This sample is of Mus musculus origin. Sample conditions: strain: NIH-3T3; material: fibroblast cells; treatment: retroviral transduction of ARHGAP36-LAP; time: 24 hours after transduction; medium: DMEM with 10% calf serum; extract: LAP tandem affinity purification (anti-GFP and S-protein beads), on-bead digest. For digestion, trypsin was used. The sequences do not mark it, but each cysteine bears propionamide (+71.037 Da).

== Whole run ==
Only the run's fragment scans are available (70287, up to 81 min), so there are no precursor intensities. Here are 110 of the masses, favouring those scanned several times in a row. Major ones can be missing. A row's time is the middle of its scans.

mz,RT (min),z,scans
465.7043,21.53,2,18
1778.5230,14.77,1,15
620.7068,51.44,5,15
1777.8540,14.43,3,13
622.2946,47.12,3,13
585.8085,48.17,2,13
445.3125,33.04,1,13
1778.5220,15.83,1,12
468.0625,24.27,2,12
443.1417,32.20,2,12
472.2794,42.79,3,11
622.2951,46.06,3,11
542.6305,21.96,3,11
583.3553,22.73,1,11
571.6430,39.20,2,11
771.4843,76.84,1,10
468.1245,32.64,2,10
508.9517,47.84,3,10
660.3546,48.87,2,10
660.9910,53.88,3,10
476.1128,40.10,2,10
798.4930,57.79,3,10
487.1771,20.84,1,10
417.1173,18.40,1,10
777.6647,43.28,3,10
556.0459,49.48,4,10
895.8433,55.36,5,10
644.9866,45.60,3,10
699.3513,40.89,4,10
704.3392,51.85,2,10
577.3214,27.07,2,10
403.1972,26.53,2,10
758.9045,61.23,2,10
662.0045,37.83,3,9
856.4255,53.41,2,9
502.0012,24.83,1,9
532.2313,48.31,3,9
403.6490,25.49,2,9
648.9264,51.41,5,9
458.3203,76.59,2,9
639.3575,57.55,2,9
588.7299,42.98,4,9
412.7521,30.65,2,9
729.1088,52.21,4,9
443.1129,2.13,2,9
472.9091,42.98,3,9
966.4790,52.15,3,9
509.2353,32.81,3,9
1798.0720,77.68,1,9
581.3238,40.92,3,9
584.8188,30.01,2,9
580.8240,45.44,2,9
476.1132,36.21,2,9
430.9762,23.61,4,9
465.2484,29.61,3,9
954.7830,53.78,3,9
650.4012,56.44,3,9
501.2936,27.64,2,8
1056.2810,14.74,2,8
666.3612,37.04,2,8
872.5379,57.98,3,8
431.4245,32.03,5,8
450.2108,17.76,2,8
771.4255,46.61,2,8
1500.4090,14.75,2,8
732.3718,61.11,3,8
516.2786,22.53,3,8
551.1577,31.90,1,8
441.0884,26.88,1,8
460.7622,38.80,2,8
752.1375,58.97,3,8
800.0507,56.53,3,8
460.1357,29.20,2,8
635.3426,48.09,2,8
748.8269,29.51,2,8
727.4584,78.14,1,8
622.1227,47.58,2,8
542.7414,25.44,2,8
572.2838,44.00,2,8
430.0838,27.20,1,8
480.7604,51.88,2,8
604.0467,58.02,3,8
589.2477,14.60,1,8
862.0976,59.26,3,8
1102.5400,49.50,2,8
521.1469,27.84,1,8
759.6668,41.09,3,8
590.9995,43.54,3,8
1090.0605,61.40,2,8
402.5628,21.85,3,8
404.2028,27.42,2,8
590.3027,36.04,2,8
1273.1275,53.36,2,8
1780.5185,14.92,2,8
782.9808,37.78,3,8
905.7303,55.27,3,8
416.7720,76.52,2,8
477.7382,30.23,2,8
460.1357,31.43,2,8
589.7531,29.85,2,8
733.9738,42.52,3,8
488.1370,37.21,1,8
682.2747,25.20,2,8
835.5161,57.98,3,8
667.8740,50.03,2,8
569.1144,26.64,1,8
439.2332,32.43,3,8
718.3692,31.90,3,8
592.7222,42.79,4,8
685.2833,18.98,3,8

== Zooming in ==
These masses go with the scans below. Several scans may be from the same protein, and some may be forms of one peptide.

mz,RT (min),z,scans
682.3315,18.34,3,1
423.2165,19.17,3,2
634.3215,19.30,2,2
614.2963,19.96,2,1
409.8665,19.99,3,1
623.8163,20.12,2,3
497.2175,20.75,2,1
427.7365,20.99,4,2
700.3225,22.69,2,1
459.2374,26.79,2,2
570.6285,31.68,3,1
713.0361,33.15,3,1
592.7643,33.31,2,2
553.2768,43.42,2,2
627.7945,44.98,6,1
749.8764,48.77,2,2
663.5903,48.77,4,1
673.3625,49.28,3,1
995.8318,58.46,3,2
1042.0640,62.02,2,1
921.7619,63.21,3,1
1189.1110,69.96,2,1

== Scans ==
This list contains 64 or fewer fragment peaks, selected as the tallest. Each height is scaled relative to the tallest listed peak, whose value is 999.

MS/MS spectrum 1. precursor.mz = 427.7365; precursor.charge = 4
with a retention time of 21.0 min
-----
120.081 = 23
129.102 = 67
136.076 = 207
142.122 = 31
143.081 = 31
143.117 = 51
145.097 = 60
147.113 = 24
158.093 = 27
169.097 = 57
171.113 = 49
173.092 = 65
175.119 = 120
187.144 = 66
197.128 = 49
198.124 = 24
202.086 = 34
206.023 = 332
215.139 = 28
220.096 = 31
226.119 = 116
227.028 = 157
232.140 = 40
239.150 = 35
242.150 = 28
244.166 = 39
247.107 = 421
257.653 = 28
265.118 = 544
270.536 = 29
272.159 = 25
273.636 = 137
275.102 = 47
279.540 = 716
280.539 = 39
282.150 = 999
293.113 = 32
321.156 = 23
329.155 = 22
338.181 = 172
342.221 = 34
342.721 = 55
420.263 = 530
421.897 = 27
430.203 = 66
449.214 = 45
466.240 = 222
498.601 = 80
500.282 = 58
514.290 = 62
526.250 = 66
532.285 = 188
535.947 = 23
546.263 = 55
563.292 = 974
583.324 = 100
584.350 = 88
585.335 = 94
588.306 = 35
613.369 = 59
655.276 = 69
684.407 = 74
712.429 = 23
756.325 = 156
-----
Putative IDs:
1. LTGRDPNDVRPIQAR: 99%
Peak labels:
-----
120.081 = 23 [?]
129.102 = 67 [?]
136.076 = 207 [?]
142.122 = 31 [?]
143.081 = 31 [?]
143.117 = 51 [?]
145.097 = 60 [?]
147.113 = 24 [?]
158.093 = 27 [y1-NH3]
169.097 = 57 [?]
171.113 = 49 [?]
173.092 = 65 [?]
175.119 = 120 [y1]
187.144 = 66 [a2]
197.128 = 49 [b2-H2O]
198.124 = 24 [?]
202.086 = 34 [?]
206.023 = 332 [?]
215.139 = 28 [b2]
220.096 = 31 [?]
226.119 = 116 [?]
227.028 = 157 [?]
232.140 = 40 [?]
239.150 = 35 [?]
242.150 = 28 [?]
244.166 = 39 [a3]
247.107 = 421 [?]
257.653 = 28 [?]
265.118 = 544 [?]
270.536 = 29 [?]
272.159 = 25 [b3]
273.636 = 137 [?]
275.102 = 47 [?]
279.540 = 716 [?]
280.539 = 39 [?]
282.150 = 999 [?]
293.113 = 32 [?]
321.156 = 23 [?]
329.155 = 22 [?]
338.181 = 172 [?]
342.221 = 34 [?]
342.721 = 55 [?]
420.263 = 530 [y7^2]
421.897 = 27 [?]
430.203 = 66 [?]
449.214 = 45 [?]
466.240 = 222 [?]
498.601 = 80 [y13^3]
500.282 = 58 [?]
514.290 = 62 [?]
526.250 = 66 [?]
532.285 = 188 [y14^3]
535.947 = 23 [?]
546.263 = 55 [?]
563.292 = 974 [?]
583.324 = 100 [y10^2]
584.350 = 88 [y5]
585.335 = 94 [?]
588.306 = 35 [?]
613.369 = 59 [?]
655.276 = 69 [?]
684.407 = 74 [?]
712.429 = 23 [?]
756.325 = 156 [?]
-----

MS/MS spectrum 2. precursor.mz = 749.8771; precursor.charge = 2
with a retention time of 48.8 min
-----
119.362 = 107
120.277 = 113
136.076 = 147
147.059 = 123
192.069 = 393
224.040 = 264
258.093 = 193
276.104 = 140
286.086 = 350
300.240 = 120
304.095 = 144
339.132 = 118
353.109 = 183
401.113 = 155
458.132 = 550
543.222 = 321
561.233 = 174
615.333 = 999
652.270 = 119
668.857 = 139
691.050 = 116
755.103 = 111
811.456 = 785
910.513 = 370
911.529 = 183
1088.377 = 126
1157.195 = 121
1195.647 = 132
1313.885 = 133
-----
Putative IDs:
1. ECDGIVPVPLEEK: 90%
Peak labels:
-----
119.362 = 107 [?]
120.277 = 113 [?]
136.076 = 147 [?]
147.059 = 123 [?]
192.069 = 393 [?]
224.040 = 264 [?]
258.093 = 193 [?]
276.104 = 140 [a2]
286.086 = 350 [b2-H2O]
300.240 = 120 [?]
304.095 = 144 [b2]
339.132 = 118 [?]
353.109 = 183 [?]
401.113 = 155 [b3-H2O]
458.132 = 550 [b4-H2O]
543.222 = 321 [?]
561.233 = 174 [?]
615.333 = 999 [y5]
652.270 = 119 [?]
668.857 = 139 [?]
691.050 = 116 [?]
755.103 = 111 [?]
811.456 = 785 [y7]
910.513 = 370 [y8]
911.529 = 183 [?]
1088.377 = 126 [?]
1157.195 = 121 [?]
1195.647 = 132 [y11]
1313.885 = 133 [?]
-----

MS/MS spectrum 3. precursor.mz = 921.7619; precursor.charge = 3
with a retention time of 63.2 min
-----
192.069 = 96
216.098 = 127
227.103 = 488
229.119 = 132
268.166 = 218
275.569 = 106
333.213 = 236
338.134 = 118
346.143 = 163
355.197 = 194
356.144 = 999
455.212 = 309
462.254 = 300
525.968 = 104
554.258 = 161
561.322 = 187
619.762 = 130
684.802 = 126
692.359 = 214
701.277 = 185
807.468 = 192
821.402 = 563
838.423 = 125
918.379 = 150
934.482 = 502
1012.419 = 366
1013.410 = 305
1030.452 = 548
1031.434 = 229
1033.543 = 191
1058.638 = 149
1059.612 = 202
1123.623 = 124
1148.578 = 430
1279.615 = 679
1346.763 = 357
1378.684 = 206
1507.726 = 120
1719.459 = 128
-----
Putative IDs:
1. EGEKQQDSQPEEVMDVLEMVESVK: 99%
Peak labels:
-----
192.069 = 96 [?]
216.098 = 127 [SQ internal]
227.103 = 488 [PE internal]
229.119 = 132 [EV internal]
268.166 = 218 [?]
275.569 = 106 [?]
333.213 = 236 [y3]
338.134 = 118 [PEE-H2O internal]
346.143 = 163 [VMD internal]
355.197 = 194 [?]
356.144 = 999 [PEE internal]
455.212 = 309 [PEEV internal]
462.254 = 300 [y4]
525.968 = 104 [?]
554.258 = 161 [b5-H2O]
561.322 = 187 [y5]
619.762 = 130 [b11-H2O^2]
684.802 = 126 [?]
692.359 = 214 [y6]
701.277 = 185 [PEEVMD internal]
807.468 = 192 [?]
821.402 = 563 [y7]
838.423 = 125 [?]
918.379 = 150 [?]
934.482 = 502 [y8]
1012.419 = 366 [b9-H2O]
1013.410 = 305 [b9-NH3]
1030.452 = 548 [?]
1031.434 = 229 [?]
1033.543 = 191 [y9]
1058.638 = 149 [?]
1059.612 = 202 [?]
1123.623 = 124 [?]
1148.578 = 430 [y10]
1279.615 = 679 [y11]
1346.763 = 357 [?]
1378.684 = 206 [y12]
1507.726 = 120 [y13]
1719.459 = 128 [?]
-----

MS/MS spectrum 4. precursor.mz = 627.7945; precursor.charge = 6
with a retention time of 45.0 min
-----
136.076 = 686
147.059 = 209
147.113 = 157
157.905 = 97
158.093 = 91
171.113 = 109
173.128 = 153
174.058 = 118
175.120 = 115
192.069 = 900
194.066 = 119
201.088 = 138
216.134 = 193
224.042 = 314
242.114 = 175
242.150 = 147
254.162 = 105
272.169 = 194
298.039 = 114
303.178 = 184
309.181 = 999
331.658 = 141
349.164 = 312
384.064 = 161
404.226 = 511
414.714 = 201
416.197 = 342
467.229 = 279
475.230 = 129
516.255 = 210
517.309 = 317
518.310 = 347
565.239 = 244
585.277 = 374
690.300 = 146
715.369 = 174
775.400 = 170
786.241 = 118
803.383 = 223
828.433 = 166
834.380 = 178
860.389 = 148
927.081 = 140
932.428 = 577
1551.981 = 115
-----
Putative IDs: unidentified

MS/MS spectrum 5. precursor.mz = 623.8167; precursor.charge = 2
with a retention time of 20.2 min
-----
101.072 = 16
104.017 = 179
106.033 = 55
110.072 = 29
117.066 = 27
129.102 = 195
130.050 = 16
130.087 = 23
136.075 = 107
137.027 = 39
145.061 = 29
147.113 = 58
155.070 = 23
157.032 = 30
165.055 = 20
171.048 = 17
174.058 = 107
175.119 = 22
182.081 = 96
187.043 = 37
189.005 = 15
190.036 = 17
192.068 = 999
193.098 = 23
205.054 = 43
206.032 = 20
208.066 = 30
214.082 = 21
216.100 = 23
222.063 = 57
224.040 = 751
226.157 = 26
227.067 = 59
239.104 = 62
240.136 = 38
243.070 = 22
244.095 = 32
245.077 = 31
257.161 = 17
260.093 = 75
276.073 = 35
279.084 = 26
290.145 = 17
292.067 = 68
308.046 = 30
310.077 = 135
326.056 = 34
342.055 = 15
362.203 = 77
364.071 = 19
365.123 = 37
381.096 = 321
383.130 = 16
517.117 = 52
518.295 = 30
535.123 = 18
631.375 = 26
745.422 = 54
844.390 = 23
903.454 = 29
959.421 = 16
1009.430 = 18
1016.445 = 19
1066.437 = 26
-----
Putative IDs:
1. (ac)-SDEKNLGVSQK: 90%
Peak labels:
-----
101.072 = 16 [immonium Q]
104.017 = 179 [?]
106.033 = 55 [?]
110.072 = 29 [?]
117.066 = 27 [?]
129.102 = 195 [y1-H2O]
130.050 = 16 [b1]
130.087 = 23 [y1-NH3]
136.075 = 107 [?]
137.027 = 39 [?]
145.061 = 29 [?]
147.113 = 58 [y1]
155.070 = 23 [?]
157.032 = 30 [?]
165.055 = 20 [?]
171.048 = 17 [?]
174.058 = 107 [?]
175.119 = 22 [?]
182.081 = 96 [?]
187.043 = 37 [?]
189.005 = 15 [?]
190.036 = 17 [?]
192.068 = 999 [?]
193.098 = 23 [?]
205.054 = 43 [?]
206.032 = 20 [?]
208.066 = 30 [?]
214.082 = 21 [?]
216.100 = 23 [?]
222.063 = 57 [?]
224.040 = 751 [?]
226.157 = 26 [?]
227.067 = 59 [b2-H2O]
239.104 = 62 [?]
240.136 = 38 [?]
243.070 = 22 [?]
244.095 = 32 [?]
245.077 = 31 [b2]
257.161 = 17 [y2-H2O]
260.093 = 75 [?]
276.073 = 35 [?]
279.084 = 26 [?]
290.145 = 17 [?]
292.067 = 68 [?]
308.046 = 30 [?]
310.077 = 135 [?]
326.056 = 34 [?]
342.055 = 15 [?]
362.203 = 77 [y3]
364.071 = 19 [?]
365.123 = 37 [?]
381.096 = 321 [?]
383.130 = 16 [?]
517.117 = 52 [?]
518.295 = 30 [y5]
535.123 = 18 [?]
631.375 = 26 [y6]
745.422 = 54 [y7]
844.390 = 23 [?]
903.454 = 29 [?]
959.421 = 16 [?]
1009.430 = 18 [?]
1016.445 = 19 [?]
1066.437 = 26 [?]
-----

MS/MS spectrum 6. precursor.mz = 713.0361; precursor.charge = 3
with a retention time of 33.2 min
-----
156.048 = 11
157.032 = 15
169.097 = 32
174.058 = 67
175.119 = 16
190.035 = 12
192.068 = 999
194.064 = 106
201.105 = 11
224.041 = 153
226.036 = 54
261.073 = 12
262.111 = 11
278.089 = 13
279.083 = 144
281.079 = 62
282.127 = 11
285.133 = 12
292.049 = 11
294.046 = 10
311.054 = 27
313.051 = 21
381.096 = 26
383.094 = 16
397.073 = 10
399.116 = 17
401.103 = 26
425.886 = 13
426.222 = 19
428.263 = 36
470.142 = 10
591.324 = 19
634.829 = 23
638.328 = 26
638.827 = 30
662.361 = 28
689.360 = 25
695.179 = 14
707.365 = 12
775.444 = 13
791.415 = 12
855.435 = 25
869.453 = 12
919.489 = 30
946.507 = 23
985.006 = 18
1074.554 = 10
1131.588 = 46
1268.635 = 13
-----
Putative IDs:
1. APMKEVNVHGQGNLAYPGVR: 99%
Peak labels:
-----
156.048 = 11 [?]
157.032 = 15 [?]
169.097 = 32 [b2]
174.058 = 67 [?]
175.119 = 16 [y1]
190.035 = 12 [?]
192.068 = 999 [?]
194.064 = 106 [?]
201.105 = 11 [?]
224.041 = 153 [?]
226.036 = 54 [?]
261.073 = 12 [?]
262.111 = 11 [?]
278.089 = 13 [?]
279.083 = 144 [?]
281.079 = 62 [?]
282.127 = 11 [b3-H2O]
285.133 = 12 [?]
292.049 = 11 [?]
294.046 = 10 [?]
311.054 = 27 [?]
313.051 = 21 [?]
381.096 = 26 [?]
383.094 = 16 [?]
397.073 = 10 [?]
399.116 = 17 [?]
401.103 = 26 [?]
425.886 = 13 [?]
426.222 = 19 [b8-H2O^2]
428.263 = 36 [y4]
470.142 = 10 [?]
591.324 = 19 [y5]
634.829 = 23 [y12^2]
638.328 = 26 [b6-H2O]
638.827 = 30 [?]
662.361 = 28 [y6]
689.360 = 25 [y19^3]
695.179 = 14 [?]
707.365 = 12 [precursor-NH3^3]
775.444 = 13 [y7]
791.415 = 12 [?]
855.435 = 25 [?]
869.453 = 12 [b8]
919.489 = 30 [y17^2]
946.507 = 23 [y9]
985.006 = 18 [y18^2]
1074.554 = 10 [?]
1131.588 = 46 [y11]
1268.635 = 13 [y12]
-----

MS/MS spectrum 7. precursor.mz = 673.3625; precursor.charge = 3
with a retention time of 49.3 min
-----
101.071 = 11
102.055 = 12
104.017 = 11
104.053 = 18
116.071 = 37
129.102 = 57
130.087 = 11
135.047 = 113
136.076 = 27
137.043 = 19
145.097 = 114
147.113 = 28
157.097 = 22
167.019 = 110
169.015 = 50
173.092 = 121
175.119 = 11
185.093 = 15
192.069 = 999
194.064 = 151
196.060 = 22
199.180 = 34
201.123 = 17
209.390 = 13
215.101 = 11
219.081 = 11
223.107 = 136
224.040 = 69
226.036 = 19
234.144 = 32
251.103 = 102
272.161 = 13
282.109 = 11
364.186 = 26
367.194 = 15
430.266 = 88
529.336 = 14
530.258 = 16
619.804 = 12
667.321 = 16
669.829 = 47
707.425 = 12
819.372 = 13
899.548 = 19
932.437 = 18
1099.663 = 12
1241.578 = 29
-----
Putative IDs:
1. TAVDMSGGTVTVLEKVPVSK: 90%
Peak labels:
-----
101.071 = 11 [?]
102.055 = 12 [immonium E]
104.017 = 11 [?]
104.053 = 18 [immonium M]
116.071 = 37 [?]
129.102 = 57 [y1-H2O]
130.087 = 11 [y1-NH3]
135.047 = 113 [?]
136.076 = 27 [?]
137.043 = 19 [?]
145.097 = 114 [a2]
147.113 = 28 [y1]
157.097 = 22 [?]
167.019 = 110 [?]
169.015 = 50 [?]
173.092 = 121 [b2]
175.119 = 11 [?]
185.093 = 15 [?]
192.069 = 999 [?]
194.064 = 151 [?]
196.060 = 22 [?]
199.180 = 34 [?]
201.123 = 17 [?]
209.390 = 13 [?]
215.101 = 11 [?]
219.081 = 11 [?]
223.107 = 136 [?]
224.040 = 69 [?]
226.036 = 19 [?]
234.144 = 32 [y2]
251.103 = 102 [?]
272.161 = 13 [b3]
282.109 = 11 [?]
364.186 = 26 [?]
367.194 = 15 [?]
430.266 = 88 [y4]
529.336 = 14 [y5]
530.258 = 16 [?]
619.804 = 12 [?]
667.321 = 16 [?]
669.829 = 47 [?]
707.425 = 12 [y14^2]
819.372 = 13 [?]
899.548 = 19 [y8]
932.437 = 18 [?]
1099.663 = 12 [y10]
1241.578 = 29 [?]
-----

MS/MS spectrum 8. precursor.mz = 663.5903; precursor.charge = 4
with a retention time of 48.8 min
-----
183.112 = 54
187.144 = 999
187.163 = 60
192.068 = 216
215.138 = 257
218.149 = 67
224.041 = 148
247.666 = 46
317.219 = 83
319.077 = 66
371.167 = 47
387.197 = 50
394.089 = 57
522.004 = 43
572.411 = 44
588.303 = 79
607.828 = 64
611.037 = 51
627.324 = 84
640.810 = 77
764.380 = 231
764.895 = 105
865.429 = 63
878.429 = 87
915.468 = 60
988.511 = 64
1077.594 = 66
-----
Putative IDs:
1. TIMSDKFVTTPSEHFVEGQTVVAK: 90%
Peak labels:
-----
183.112 = 54 [?]
187.144 = 999 [a2]
187.163 = 60 [?]
192.068 = 216 [?]
215.138 = 257 [b2]
218.149 = 67 [y2]
224.041 = 148 [?]
247.666 = 46 [?]
317.219 = 83 [y3]
319.077 = 66 [?]
371.167 = 47 [?]
387.197 = 50 [?]
394.089 = 57 [?]
522.004 = 43 [?]
572.411 = 44 [?]
588.303 = 79 [?]
607.828 = 64 [y11^2]
611.037 = 51 [?]
627.324 = 84 [?]
640.810 = 77 [?]
764.380 = 231 [y14^2]
764.895 = 105 [?]
865.429 = 63 [y16^2]
878.429 = 87 [?]
915.468 = 60 [?]
988.511 = 64 [y18^2]
1077.594 = 66 [y10]
-----

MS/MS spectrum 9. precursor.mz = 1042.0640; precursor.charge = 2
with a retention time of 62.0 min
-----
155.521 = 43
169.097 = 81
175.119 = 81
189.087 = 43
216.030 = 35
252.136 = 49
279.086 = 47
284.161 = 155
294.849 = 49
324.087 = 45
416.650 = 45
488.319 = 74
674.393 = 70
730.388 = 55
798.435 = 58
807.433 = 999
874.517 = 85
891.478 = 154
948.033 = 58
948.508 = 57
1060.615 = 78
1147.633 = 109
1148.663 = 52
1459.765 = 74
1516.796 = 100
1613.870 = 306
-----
Putative IDs:
1. TSLPAPGPNTSSVSLWSILR: 99%
Peak labels:
-----
155.521 = 43 [?]
169.097 = 81 [PA internal]
175.119 = 81 [y1]
189.087 = 43 [b2]
216.030 = 35 [?]
252.136 = 49 [PGP internal]
279.086 = 47 [?]
284.161 = 155 [b3-H2O]
294.849 = 49 [?]
324.087 = 45 [?]
416.650 = 45 [?]
488.319 = 74 [y4]
674.393 = 70 [y5]
730.388 = 55 [y13^2]
798.435 = 58 [y15-H2O^2]
807.433 = 999 [y15^2]
874.517 = 85 [y7]
891.478 = 154 [y17^2]
948.033 = 58 [y18^2]
948.508 = 57 [?]
1060.615 = 78 [y9]
1147.633 = 109 [y10]
1148.663 = 52 [?]
1459.765 = 74 [y13]
1516.796 = 100 [y14]
1613.870 = 306 [y15]
-----

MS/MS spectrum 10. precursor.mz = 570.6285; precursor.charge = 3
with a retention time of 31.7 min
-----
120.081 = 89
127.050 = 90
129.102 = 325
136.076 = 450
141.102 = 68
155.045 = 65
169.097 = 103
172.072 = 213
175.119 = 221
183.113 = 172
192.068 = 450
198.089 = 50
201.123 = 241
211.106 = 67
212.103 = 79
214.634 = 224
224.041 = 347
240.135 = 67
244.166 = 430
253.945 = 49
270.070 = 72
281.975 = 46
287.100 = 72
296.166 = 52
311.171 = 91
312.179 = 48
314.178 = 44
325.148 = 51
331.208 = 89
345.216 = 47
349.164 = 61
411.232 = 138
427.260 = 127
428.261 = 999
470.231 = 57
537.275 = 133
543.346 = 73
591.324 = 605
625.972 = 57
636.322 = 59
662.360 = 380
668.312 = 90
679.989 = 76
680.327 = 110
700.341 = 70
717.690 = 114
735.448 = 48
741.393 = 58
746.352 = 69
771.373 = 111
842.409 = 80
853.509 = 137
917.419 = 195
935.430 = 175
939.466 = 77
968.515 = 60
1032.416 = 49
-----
Against scan 6, the neutral mass is about 427.22 Da lighter. Shared peaks include scan 6's y1, y4, y5 and y6.
Putative IDs:
1. EVNVHGQGNLAYPGVR: 99%
Peak labels:
-----
120.081 = 89 [?]
127.050 = 90 [?]
129.102 = 325 [?]
136.076 = 450 [immonium Y]
141.102 = 68 [?]
155.045 = 65 [?]
169.097 = 103 [?]
172.072 = 213 [GN internal]
175.119 = 221 [y1]
183.113 = 172 [?]
192.068 = 450 [?]
198.089 = 50 [?]
201.123 = 241 [a2]
211.106 = 67 [b2-H2O]
212.103 = 79 [?]
214.634 = 224 [y4^2]
224.041 = 347 [?]
240.135 = 67 [?]
244.166 = 430 [?]
253.945 = 49 [?]
270.070 = 72 [?]
281.975 = 46 [?]
287.100 = 72 [?]
296.166 = 52 [y5^2]
311.171 = 91 [?]
312.179 = 48 [?]
314.178 = 44 [y3-NH3]
325.148 = 51 [b3-H2O]
331.208 = 89 [y3]
345.216 = 47 [?]
349.164 = 61 [?]
411.232 = 138 [y4-NH3]
427.260 = 127 [?]
428.261 = 999 [y4]
470.231 = 57 [?]
537.275 = 133 [?]
543.346 = 73 [?]
591.324 = 605 [y5]
625.972 = 57 [?]
636.322 = 59 [?]
662.360 = 380 [y6]
668.312 = 90 [?]
679.989 = 76 [?]
680.327 = 110 [?]
700.341 = 70 [?]
717.690 = 114 [?]
735.448 = 48 [?]
741.393 = 58 [?]
746.352 = 69 [b7-H2O]
771.373 = 111 [?]
842.409 = 80 [?]
853.509 = 137 [?]
917.419 = 195 [b9-H2O]
935.430 = 175 [b9]
939.466 = 77 [?]
968.515 = 60 [?]
1032.416 = 49 [?]
-----

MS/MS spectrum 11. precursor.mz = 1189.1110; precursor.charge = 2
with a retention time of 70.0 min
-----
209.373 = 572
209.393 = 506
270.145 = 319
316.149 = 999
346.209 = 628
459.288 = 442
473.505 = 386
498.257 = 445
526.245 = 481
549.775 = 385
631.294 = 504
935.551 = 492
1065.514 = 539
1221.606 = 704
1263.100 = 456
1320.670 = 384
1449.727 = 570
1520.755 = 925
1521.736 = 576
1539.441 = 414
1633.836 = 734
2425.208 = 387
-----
Putative IDs:
1. SLDLDSIIAEVKAQYEDIAQR: 90%
Peak labels:
-----
209.373 = 572 [?]
209.393 = 506 [?]
270.145 = 319 [?]
316.149 = 999 [b3]
346.209 = 628 [?]
459.288 = 442 [?]
473.505 = 386 [?]
498.257 = 445 [?]
526.245 = 481 [b5-H2O]
549.775 = 385 [?]
631.294 = 504 [b6]
935.551 = 492 [?]
1065.514 = 539 [?]
1221.606 = 704 [y10]
1263.100 = 456 [?]
1320.670 = 384 [y11]
1449.727 = 570 [y12]
1520.755 = 925 [y13]
1521.736 = 576 [?]
1539.441 = 414 [?]
1633.836 = 734 [y14]
2425.208 = 387 [?]
-----

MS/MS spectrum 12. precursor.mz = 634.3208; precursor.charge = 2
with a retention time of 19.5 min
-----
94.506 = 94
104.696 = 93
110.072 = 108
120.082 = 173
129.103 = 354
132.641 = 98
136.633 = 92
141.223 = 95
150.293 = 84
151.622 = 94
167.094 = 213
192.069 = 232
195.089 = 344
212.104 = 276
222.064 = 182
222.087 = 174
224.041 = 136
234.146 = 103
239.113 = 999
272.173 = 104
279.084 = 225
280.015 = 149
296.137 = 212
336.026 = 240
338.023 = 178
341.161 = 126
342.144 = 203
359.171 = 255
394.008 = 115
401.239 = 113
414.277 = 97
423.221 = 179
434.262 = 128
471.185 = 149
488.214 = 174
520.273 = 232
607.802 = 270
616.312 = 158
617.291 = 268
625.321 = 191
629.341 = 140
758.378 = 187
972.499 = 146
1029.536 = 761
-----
Putative IDs:
1. THGTLESVNGPR: 90%
Peak labels:
-----
94.506 = 94 [?]
104.696 = 93 [?]
110.072 = 108 [immonium H]
120.082 = 173 [?]
129.103 = 354 [?]
132.641 = 98 [?]
136.633 = 92 [?]
141.223 = 95 [?]
150.293 = 84 [?]
151.622 = 94 [?]
167.094 = 213 [?]
192.069 = 232 [?]
195.089 = 344 [?]
212.104 = 276 [?]
222.064 = 182 [?]
222.087 = 174 [?]
224.041 = 136 [?]
234.146 = 103 [?]
239.113 = 999 [b2]
272.173 = 104 [y2]
279.084 = 225 [?]
280.015 = 149 [?]
296.137 = 212 [b3]
336.026 = 240 [?]
338.023 = 178 [?]
341.161 = 126 [?]
342.144 = 203 [?]
359.171 = 255 [?]
394.008 = 115 [?]
401.239 = 113 [?]
414.277 = 97 [?]
423.221 = 179 [?]
434.262 = 128 [?]
471.185 = 149 [?]
488.214 = 174 [?]
520.273 = 232 [?]
607.802 = 270 [?]
616.312 = 158 [?]
617.291 = 268 [?]
625.321 = 191 [precursor-H2O^2]
629.341 = 140 [y6]
758.378 = 187 [y7]
972.499 = 146 [y9]
1029.536 = 761 [y10]
-----

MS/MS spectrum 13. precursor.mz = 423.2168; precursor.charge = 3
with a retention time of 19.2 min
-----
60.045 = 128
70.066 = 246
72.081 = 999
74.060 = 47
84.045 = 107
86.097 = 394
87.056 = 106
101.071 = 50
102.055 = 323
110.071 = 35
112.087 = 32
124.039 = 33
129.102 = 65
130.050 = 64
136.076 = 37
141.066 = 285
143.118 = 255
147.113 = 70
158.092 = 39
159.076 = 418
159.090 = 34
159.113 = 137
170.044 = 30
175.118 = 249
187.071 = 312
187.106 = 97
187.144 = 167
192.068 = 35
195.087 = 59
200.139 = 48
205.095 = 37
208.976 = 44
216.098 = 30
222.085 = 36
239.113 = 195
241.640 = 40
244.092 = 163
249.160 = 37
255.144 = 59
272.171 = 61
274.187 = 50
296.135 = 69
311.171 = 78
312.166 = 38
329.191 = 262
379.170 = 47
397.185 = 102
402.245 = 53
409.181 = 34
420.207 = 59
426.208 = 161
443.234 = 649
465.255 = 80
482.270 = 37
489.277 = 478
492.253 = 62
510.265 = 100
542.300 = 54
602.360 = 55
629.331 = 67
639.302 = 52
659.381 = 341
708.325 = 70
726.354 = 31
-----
The same neutral mass as scan 12, at another charge and at about the same time. Recurring here: scan 12's b2, b3, y2 and y6.
Putative IDs:
1. THGTLESVNGPR: 99%
Peak labels:
-----
60.045 = 128 [immonium S]
70.066 = 246 [immonium P]
72.081 = 999 [immonium V]
74.060 = 47 [a1]
84.045 = 107 [immonium E-H2O]
86.097 = 394 [immonium L/I]
87.056 = 106 [immonium N]
101.071 = 50 [?]
102.055 = 323 [immonium E]
110.071 = 35 [immonium H]
112.087 = 32 [immonium R-NH3]
124.039 = 33 [?]
129.102 = 65 [?]
130.050 = 64 [?]
136.076 = 37 [?]
141.066 = 285 [GT-H2O internal]
143.118 = 255 [?]
147.113 = 70 [?]
158.092 = 39 [y1-NH3]
159.076 = 418 [GT internal]
159.090 = 34 [?]
159.113 = 137 [SV-CO internal]
170.044 = 30 [?]
175.118 = 249 [y1]
187.071 = 312 [?]
187.106 = 97 [SV internal]
187.144 = 167 [?]
192.068 = 35 [?]
195.087 = 59 [HG internal]
200.139 = 48 [?]
205.095 = 37 [?]
208.976 = 44 [?]
216.098 = 30 [?]
222.085 = 36 [?]
239.113 = 195 [b2]
241.640 = 40 [?]
244.092 = 163 [?]
249.160 = 37 [?]
255.144 = 59 [y2-NH3]
272.171 = 61 [y2]
274.187 = 50 [?]
296.135 = 69 [b3]
311.171 = 78 [?]
312.166 = 38 [y3-NH3]
329.191 = 262 [y3]
379.170 = 47 [b4-H2O]
397.185 = 102 [b4]
402.245 = 53 [?]
409.181 = 34 [?]
420.207 = 59 [?]
426.208 = 161 [y4-NH3]
443.234 = 649 [y4]
465.255 = 80 [?]
482.270 = 37 [a5]
489.277 = 478 [?]
492.253 = 62 [b5-H2O]
510.265 = 100 [b5]
542.300 = 54 [y5]
602.360 = 55 [?]
629.331 = 67 [y6]
639.302 = 52 [b6]
659.381 = 341 [?]
708.325 = 70 [b7-H2O]
726.354 = 31 [b7]
-----

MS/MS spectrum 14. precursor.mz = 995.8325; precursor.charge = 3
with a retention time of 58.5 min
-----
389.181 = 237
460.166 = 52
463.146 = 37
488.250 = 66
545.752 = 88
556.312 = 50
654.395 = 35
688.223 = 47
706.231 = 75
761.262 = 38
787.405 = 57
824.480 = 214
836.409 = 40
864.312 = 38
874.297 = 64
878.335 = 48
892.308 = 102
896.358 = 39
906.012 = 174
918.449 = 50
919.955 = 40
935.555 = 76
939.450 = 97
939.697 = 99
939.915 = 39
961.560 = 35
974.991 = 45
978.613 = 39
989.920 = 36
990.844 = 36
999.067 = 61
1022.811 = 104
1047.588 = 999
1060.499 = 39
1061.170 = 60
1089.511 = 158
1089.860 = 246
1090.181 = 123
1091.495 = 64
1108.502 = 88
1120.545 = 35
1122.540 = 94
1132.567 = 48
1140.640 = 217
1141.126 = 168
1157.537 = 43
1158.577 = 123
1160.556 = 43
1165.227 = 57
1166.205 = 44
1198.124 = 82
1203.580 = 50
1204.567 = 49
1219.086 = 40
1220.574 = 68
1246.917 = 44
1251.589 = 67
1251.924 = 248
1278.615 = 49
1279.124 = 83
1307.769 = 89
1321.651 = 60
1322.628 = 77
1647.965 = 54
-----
Putative IDs:
1. MDTDQDWPSVYPTAAPFKPSAVPLPVR: 90%
Peak labels:
-----
389.181 = 237 [?]
460.166 = 52 [DTDQ internal]
463.146 = 37 [b4]
488.250 = 66 [?]
545.752 = 88 [?]
556.312 = 50 [?]
654.395 = 35 [y12^2]
688.223 = 47 [b6-H2O]
706.231 = 75 [b6]
761.262 = 38 [?]
787.405 = 57 [?]
824.480 = 214 [y16^2]
836.409 = 40 [?]
864.312 = 38 [a7]
874.297 = 64 [b7-H2O]
878.335 = 48 [?]
892.308 = 102 [b7]
896.358 = 39 [?]
906.012 = 174 [y17^2]
918.449 = 50 [?]
919.955 = 40 [?]
935.555 = 76 [y9]
939.450 = 97 [?]
939.697 = 99 [?]
939.915 = 39 [?]
961.560 = 35 [?]
974.991 = 45 [?]
978.613 = 39 [?]
989.920 = 36 [?]
990.844 = 36 [?]
999.067 = 61 [y19^2]
1022.811 = 104 [?]
1047.588 = 999 [y20^2]
1060.499 = 39 [?]
1061.170 = 60 [?]
1089.511 = 158 [?]
1089.860 = 246 [?]
1090.181 = 123 [?]
1091.495 = 64 [?]
1108.502 = 88 [?]
1120.545 = 35 [?]
1122.540 = 94 [?]
1132.567 = 48 [?]
1140.640 = 217 [y21^2]
1141.126 = 168 [?]
1157.537 = 43 [?]
1158.577 = 123 [?]
1160.556 = 43 [?]
1165.227 = 57 [?]
1166.205 = 44 [?]
1198.124 = 82 [y22^2]
1203.580 = 50 [?]
1204.567 = 49 [?]
1219.086 = 40 [?]
1220.574 = 68 [?]
1246.917 = 44 [?]
1251.589 = 67 [b23^2]
1251.924 = 248 [?]
1278.615 = 49 [?]
1279.124 = 83 [?]
1307.769 = 89 [y12]
1321.651 = 60 [?]
1322.628 = 77 [?]
1647.965 = 54 [y16]
-----

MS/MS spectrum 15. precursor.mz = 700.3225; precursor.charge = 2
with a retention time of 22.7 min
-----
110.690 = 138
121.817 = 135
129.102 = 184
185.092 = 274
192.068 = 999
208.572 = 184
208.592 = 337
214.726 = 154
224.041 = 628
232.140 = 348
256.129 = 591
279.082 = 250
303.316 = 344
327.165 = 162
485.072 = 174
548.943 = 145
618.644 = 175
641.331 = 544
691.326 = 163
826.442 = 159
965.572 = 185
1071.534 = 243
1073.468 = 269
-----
Putative IDs:
1. (ac)-AAAAGGGSCPGPGSAR: 90%
Peak labels:
-----
110.690 = 138 [?]
121.817 = 135 [?]
129.102 = 184 [?]
185.092 = 274 [b2]
192.068 = 999 [?]
208.572 = 184 [?]
208.592 = 337 [?]
214.726 = 154 [?]
224.041 = 628 [?]
232.140 = 348 [?]
256.129 = 591 [b3]
279.082 = 250 [?]
303.316 = 344 [?]
327.165 = 162 [b4]
485.072 = 174 [?]
548.943 = 145 [?]
618.644 = 175 [?]
641.331 = 544 [y7]
691.326 = 163 [precursor-H2O^2]
826.442 = 159 [?]
965.572 = 185 [?]
1071.534 = 243 [?]
1073.468 = 269 [y12]
-----

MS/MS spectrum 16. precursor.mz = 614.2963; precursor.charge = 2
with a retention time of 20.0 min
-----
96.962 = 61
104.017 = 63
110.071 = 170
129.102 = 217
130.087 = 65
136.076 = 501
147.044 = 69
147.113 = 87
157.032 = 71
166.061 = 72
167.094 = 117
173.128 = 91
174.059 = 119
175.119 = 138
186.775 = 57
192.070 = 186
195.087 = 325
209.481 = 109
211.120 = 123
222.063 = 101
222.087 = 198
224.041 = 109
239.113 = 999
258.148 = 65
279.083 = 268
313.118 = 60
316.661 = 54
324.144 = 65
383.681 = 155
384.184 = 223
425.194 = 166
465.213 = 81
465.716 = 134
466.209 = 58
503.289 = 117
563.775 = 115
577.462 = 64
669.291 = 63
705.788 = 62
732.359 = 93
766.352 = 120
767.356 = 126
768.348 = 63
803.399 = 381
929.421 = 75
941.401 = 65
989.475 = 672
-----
Putative IDs:
1. THWANDTVQR: 99%
Peak labels:
-----
96.962 = 61 [?]
104.017 = 63 [?]
110.071 = 170 [immonium H]
129.102 = 217 [?]
130.087 = 65 [?]
136.076 = 501 [?]
147.044 = 69 [?]
147.113 = 87 [?]
157.032 = 71 [?]
166.061 = 72 [?]
167.094 = 117 [?]
173.128 = 91 [?]
174.059 = 119 [?]
175.119 = 138 [y1]
186.775 = 57 [?]
192.070 = 186 [?]
195.087 = 325 [?]
209.481 = 109 [?]
211.120 = 123 [a2]
222.063 = 101 [?]
222.087 = 198 [?]
224.041 = 109 [?]
239.113 = 999 [b2]
258.148 = 65 [?]
279.083 = 268 [?]
313.118 = 60 [?]
316.661 = 54 [?]
324.144 = 65 [HW internal]
383.681 = 155 [?]
384.184 = 223 [?]
425.194 = 166 [b3]
465.213 = 81 [?]
465.716 = 134 [?]
466.209 = 58 [?]
503.289 = 117 [y4]
563.775 = 115 [y9^2]
577.462 = 64 [?]
669.291 = 63 [?]
705.788 = 62 [?]
732.359 = 93 [y6]
766.352 = 120 [?]
767.356 = 126 [?]
768.348 = 63 [?]
803.399 = 381 [y7]
929.421 = 75 [?]
941.401 = 65 [?]
989.475 = 672 [y8]
-----

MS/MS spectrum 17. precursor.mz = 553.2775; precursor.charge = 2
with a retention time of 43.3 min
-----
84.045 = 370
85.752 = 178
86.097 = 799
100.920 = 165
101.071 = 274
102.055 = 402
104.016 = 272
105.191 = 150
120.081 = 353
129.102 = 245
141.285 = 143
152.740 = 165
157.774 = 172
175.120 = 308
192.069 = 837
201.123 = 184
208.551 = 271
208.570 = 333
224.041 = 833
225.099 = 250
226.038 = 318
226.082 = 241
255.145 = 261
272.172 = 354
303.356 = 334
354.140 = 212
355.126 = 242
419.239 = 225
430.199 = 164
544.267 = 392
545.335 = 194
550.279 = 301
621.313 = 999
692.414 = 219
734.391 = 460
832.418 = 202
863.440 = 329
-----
Putative IDs:
1. QNEIAMFPR: 99%
Peak labels:
-----
84.045 = 370 [immonium E-H2O]
85.752 = 178 [?]
86.097 = 799 [immonium L/I]
100.920 = 165 [?]
101.071 = 274 [a1]
102.055 = 402 [immonium E]
104.016 = 272 [?]
105.191 = 150 [?]
120.081 = 353 [immonium F]
129.102 = 245 [?]
141.285 = 143 [?]
152.740 = 165 [?]
157.774 = 172 [?]
175.120 = 308 [y1]
192.069 = 837 [?]
201.123 = 184 [?]
208.551 = 271 [?]
208.570 = 333 [?]
224.041 = 833 [?]
225.099 = 250 [b2-H2O]
226.038 = 318 [?]
226.082 = 241 [b2-NH3]
255.145 = 261 [y2-NH3]
272.172 = 354 [y2]
303.356 = 334 [?]
354.140 = 212 [b3-H2O]
355.126 = 242 [b3-NH3]
419.239 = 225 [y3]
430.199 = 164 [?]
544.267 = 392 [precursor-H2O^2]
545.335 = 194 [?]
550.279 = 301 [y4]
621.313 = 999 [y5]
692.414 = 219 [?]
734.391 = 460 [y6]
832.418 = 202 [?]
863.440 = 329 [y7]
-----

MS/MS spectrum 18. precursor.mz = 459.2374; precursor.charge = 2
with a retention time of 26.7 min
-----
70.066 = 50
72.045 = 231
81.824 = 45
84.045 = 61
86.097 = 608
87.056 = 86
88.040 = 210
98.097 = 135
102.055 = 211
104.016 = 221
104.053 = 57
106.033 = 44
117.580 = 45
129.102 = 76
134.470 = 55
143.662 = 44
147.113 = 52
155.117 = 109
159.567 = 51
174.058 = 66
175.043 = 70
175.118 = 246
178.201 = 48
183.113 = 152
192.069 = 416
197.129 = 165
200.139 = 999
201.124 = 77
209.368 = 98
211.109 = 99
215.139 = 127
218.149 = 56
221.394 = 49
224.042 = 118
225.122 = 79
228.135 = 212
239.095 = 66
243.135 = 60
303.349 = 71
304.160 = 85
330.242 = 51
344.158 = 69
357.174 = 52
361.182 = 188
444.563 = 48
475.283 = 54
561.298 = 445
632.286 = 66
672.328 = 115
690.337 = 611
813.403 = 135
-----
Putative IDs:
1. NLESLGER: 99%
Peak labels:
-----
70.066 = 50 [?]
72.045 = 231 [?]
81.824 = 45 [?]
84.045 = 61 [immonium E-H2O]
86.097 = 608 [immonium L/I]
87.056 = 86 [a1]
88.040 = 210 [?]
98.097 = 135 [?]
102.055 = 211 [immonium E]
104.016 = 221 [?]
104.053 = 57 [?]
106.033 = 44 [?]
117.580 = 45 [?]
129.102 = 76 [?]
134.470 = 55 [?]
143.662 = 44 [?]
147.113 = 52 [?]
155.117 = 109 [?]
159.567 = 51 [?]
174.058 = 66 [?]
175.043 = 70 [?]
175.118 = 246 [y1]
178.201 = 48 [?]
183.113 = 152 [SL-H2O internal]
192.069 = 416 [?]
197.129 = 165 [?]
200.139 = 999 [a2]
201.124 = 77 [SL internal]
209.368 = 98 [?]
211.109 = 99 [b2-NH3]
215.139 = 127 [?]
218.149 = 56 [?]
221.394 = 49 [?]
224.042 = 118 [?]
225.122 = 79 [?]
228.135 = 212 [b2]
239.095 = 66 [?]
243.135 = 60 [?]
303.349 = 71 [?]
304.160 = 85 [y2]
330.242 = 51 [?]
344.158 = 69 [y3-NH3]
357.174 = 52 [b3]
361.182 = 188 [y3]
444.563 = 48 [?]
475.283 = 54 [?]
561.298 = 445 [y5]
632.286 = 66 [?]
672.328 = 115 [y6-H2O]
690.337 = 611 [y6]
813.403 = 135 [?]
-----

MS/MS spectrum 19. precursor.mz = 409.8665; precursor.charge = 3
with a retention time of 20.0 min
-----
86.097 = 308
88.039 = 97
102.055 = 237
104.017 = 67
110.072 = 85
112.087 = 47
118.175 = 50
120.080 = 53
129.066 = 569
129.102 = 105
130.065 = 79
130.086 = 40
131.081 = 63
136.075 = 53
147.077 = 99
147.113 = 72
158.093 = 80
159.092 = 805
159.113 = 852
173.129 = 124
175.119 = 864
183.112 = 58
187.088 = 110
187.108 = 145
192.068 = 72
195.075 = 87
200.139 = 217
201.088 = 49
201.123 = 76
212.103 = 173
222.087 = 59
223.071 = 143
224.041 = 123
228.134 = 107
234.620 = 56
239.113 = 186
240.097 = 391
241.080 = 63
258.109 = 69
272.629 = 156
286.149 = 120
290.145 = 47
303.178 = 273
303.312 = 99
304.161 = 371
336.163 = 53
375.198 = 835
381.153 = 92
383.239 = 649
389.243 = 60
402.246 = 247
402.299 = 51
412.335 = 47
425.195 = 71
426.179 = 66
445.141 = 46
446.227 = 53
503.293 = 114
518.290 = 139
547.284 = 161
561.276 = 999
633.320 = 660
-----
The same neutral mass as scan 16, at another charge and at about the same time. Shared peaks include that scan's b2, b3, y1 and y4.
Putative IDs:
1. THWANDTVQR: 99%
Peak labels:
-----
86.097 = 308 [?]
88.039 = 97 [immonium D]
102.055 = 237 [?]
104.017 = 67 [?]
110.072 = 85 [immonium H]
112.087 = 47 [immonium R-NH3]
118.175 = 50 [?]
120.080 = 53 [?]
129.066 = 569 [?]
129.102 = 105 [?]
130.065 = 79 [?]
130.086 = 40 [?]
131.081 = 63 [?]
136.075 = 53 [?]
147.077 = 99 [?]
147.113 = 72 [?]
158.093 = 80 [y1-NH3]
159.092 = 805 [immonium W]
159.113 = 852 [?]
173.129 = 124 [?]
175.119 = 864 [y1]
183.112 = 58 [?]
187.088 = 110 [?]
187.108 = 145 [?]
192.068 = 72 [?]
195.075 = 87 [?]
200.139 = 217 [?]
201.088 = 49 [?]
201.123 = 76 [?]
212.103 = 173 [?]
222.087 = 59 [?]
223.071 = 143 [?]
224.041 = 123 [?]
228.134 = 107 [?]
234.620 = 56 [?]
239.113 = 186 [b2]
240.097 = 391 [?]
241.080 = 63 [?]
258.109 = 69 [?]
272.629 = 156 [?]
286.149 = 120 [y2-NH3]
290.145 = 47 [?]
303.178 = 273 [y2]
303.312 = 99 [?]
304.161 = 371 [?]
336.163 = 53 [?]
375.198 = 835 [?]
381.153 = 92 [?]
383.239 = 649 [?]
389.243 = 60 [?]
402.246 = 247 [y3]
402.299 = 51 [?]
412.335 = 47 [?]
425.195 = 71 [b3]
426.179 = 66 [?]
445.141 = 46 [?]
446.227 = 53 [?]
503.293 = 114 [y4]
518.290 = 139 [?]
547.284 = 161 [?]
561.276 = 999 [?]
633.320 = 660 [?]
-----

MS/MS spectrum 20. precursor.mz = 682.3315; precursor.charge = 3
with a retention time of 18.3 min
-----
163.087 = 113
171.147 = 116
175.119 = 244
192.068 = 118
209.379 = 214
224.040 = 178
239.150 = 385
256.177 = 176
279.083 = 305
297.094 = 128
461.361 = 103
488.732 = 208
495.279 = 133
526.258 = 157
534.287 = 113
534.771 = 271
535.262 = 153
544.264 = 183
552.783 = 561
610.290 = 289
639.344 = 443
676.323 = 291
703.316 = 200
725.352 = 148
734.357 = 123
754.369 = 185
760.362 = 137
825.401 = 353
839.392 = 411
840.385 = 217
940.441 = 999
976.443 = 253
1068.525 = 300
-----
Putative IDs:
1. VRPNEENHKDADLYTSR isolated at M+1: 99%
Peak labels:
-----
163.087 = 113 [?]
171.147 = 116 [?]
175.119 = 244 [y1]
192.068 = 118 [?]
209.379 = 214 [?]
224.040 = 178 [?]
239.150 = 385 [b2-NH3]
256.177 = 176 [b2]
279.083 = 305 [?]
297.094 = 128 [?]
461.361 = 103 [?]
488.732 = 208 [b8^2]
495.279 = 133 [?]
526.258 = 157 [y4]
534.287 = 113 [?]
534.771 = 271 [y9^2]
535.262 = 153 [?]
544.264 = 183 [b9-NH3^2]
552.783 = 561 [b9^2]
610.290 = 289 [b10^2]
639.344 = 443 [y5]
676.323 = 291 [precursor-NH3^3]
703.316 = 200 [b12^2]
725.352 = 148 [b6]
734.357 = 123 [?]
754.369 = 185 [y6]
760.362 = 137 [?]
825.401 = 353 [y7]
839.392 = 411 [b7]
840.385 = 217 [?]
940.441 = 999 [y8]
976.443 = 253 [b8]
1068.525 = 300 [y9]
-----

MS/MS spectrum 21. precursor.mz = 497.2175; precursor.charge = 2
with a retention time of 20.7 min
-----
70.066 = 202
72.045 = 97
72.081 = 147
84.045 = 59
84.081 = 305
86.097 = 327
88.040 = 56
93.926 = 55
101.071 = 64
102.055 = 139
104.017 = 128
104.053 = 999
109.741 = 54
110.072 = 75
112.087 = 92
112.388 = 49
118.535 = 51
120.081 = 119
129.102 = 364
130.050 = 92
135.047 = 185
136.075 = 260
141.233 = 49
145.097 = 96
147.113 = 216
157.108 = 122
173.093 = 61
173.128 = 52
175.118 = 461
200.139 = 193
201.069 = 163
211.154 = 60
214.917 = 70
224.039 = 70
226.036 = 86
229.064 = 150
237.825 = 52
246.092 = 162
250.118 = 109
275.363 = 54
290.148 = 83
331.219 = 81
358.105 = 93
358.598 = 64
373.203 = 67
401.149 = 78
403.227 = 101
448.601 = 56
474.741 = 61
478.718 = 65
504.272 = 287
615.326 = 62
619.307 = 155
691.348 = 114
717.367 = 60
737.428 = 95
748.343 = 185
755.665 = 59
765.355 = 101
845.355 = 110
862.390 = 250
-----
Putative IDs:
1. MNEDTLDR: 99%
Peak labels:
-----
70.066 = 202 [?]
72.045 = 97 [?]
72.081 = 147 [?]
84.045 = 59 [immonium E-H2O]
84.081 = 305 [?]
86.097 = 327 [immonium L/I]
88.040 = 56 [immonium D]
93.926 = 55 [?]
101.071 = 64 [?]
102.055 = 139 [immonium E]
104.017 = 128 [?]
104.053 = 999 [immonium M]
109.741 = 54 [?]
110.072 = 75 [?]
112.087 = 92 [immonium R-NH3]
112.388 = 49 [?]
118.535 = 51 [?]
120.081 = 119 [?]
129.102 = 364 [?]
130.050 = 92 [?]
135.047 = 185 [?]
136.075 = 260 [?]
141.233 = 49 [?]
145.097 = 96 [?]
147.113 = 216 [?]
157.108 = 122 [y1-H2O]
173.093 = 61 [?]
173.128 = 52 [?]
175.118 = 461 [y1]
200.139 = 193 [?]
201.069 = 163 [?]
211.154 = 60 [?]
214.917 = 70 [?]
224.039 = 70 [?]
226.036 = 86 [?]
229.064 = 150 [b2-NH3]
237.825 = 52 [?]
246.092 = 162 [b2]
250.118 = 109 [?]
275.363 = 54 [?]
290.148 = 83 [y2]
331.219 = 81 [?]
358.105 = 93 [b3-NH3]
358.598 = 64 [?]
373.203 = 67 [?]
401.149 = 78 [?]
403.227 = 101 [y3]
448.601 = 56 [?]
474.741 = 61 [?]
478.718 = 65 [?]
504.272 = 287 [y4]
615.326 = 62 [?]
619.307 = 155 [y5]
691.348 = 114 [?]
717.367 = 60 [?]
737.428 = 95 [?]
748.343 = 185 [y6]
755.665 = 59 [?]
765.355 = 101 [?]
845.355 = 110 [y7-NH3]
862.390 = 250 [y7]
-----

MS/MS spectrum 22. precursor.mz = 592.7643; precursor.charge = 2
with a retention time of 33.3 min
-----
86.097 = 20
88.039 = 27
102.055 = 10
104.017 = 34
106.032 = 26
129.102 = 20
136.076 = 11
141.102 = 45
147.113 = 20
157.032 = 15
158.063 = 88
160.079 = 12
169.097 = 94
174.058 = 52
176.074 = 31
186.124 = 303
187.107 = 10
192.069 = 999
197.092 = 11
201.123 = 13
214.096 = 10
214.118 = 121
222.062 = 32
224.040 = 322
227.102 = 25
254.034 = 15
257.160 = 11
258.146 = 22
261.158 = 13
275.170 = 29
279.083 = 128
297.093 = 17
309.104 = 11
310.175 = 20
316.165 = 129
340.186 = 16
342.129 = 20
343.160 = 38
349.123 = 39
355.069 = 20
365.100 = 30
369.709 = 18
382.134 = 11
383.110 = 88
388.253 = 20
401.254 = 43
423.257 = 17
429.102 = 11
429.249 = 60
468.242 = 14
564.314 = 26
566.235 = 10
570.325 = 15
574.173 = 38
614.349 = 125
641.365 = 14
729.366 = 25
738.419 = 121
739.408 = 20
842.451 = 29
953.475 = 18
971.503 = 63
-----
Putative IDs: none found

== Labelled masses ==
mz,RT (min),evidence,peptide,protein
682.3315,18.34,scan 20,VRPNEENHKDADLYTSR isolated at M+1,Bdnf
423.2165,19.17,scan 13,THGTLESVNGPR,Bdnf
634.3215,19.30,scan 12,THGTLESVNGPR,Bdnf
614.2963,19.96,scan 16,THWANDTVQR,Nepro
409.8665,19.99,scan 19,THWANDTVQR,Nepro
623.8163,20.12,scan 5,(ac)-SDEKNLGVSQK,Osbpl3
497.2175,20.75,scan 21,MNEDTLDR,Nepro
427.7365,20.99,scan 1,LTGRDPNDVRPIQAR,Pnn
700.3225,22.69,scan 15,(ac)-AAAAGGGSCPGPGSAR,Kmt2b
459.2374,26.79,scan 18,NLESLGER,Mrps6
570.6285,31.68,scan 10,EVNVHGQGNLAYPGVR,Bdnf
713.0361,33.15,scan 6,APMKEVNVHGQGNLAYPGVR,Bdnf
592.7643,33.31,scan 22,not assigned,-
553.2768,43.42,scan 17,QNEIAMFPR,Osbpl3
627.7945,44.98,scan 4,not assigned,-
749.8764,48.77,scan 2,ECDGIVPVPLEEK,Mrps6
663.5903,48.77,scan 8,TIMSDKFVTTPSEHFVEGQTVVAK,Pdcd11
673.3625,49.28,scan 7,TAVDMSGGTVTVLEKVPVSK,Bdnf
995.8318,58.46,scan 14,MDTDQDWPSVYPTAAPFKPSAVPLPVR,Mrps35
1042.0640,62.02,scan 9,TSLPAPGPNTSSVSLWSILR,Osbpl3
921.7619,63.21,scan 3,EGEKQQDSQPEEVMDVLEMVESVK,Pnn
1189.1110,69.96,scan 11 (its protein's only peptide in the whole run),SLDLDSIIAEVKAQYEDIAQR,"Krt6a (or a close relative), a contaminant (rests on one peptide)"

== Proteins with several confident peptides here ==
- Scans 1 and 3: 2 peptides of Pinin (Pnn, O35691). These scans cover residues 29-43 and 373-396 of its 725 residues.
- Scans 2 and 18: 2 peptides of Small ribosomal subunit protein bS6m (Mrps6, P58064). These scans cover residues 38-45 and 104-116 of its 125 residues.
- Scans 5, 9 and 17: 3 peptides of Oxysterol-binding protein-related protein 3 (Osbpl3, Q9DBS9). These scans cover residues 2-12, 148-156 and 482-501 of its 855 residues.
- Scans 6, 7, 10, 12, 13 and 20: 5 peptides of Neurotrophic factor BDNF precursor form (Bdnf, P21237). These scans cover residues 19-50, 79-95 and 157-176 of its 249 residues.
- Scans 16, 19 and 21: 2 peptides of Nucleolus and neural progenitor protein (Nepro, Q8R2U2). These scans cover residues 268-275 and 351-360 of its 564 residues.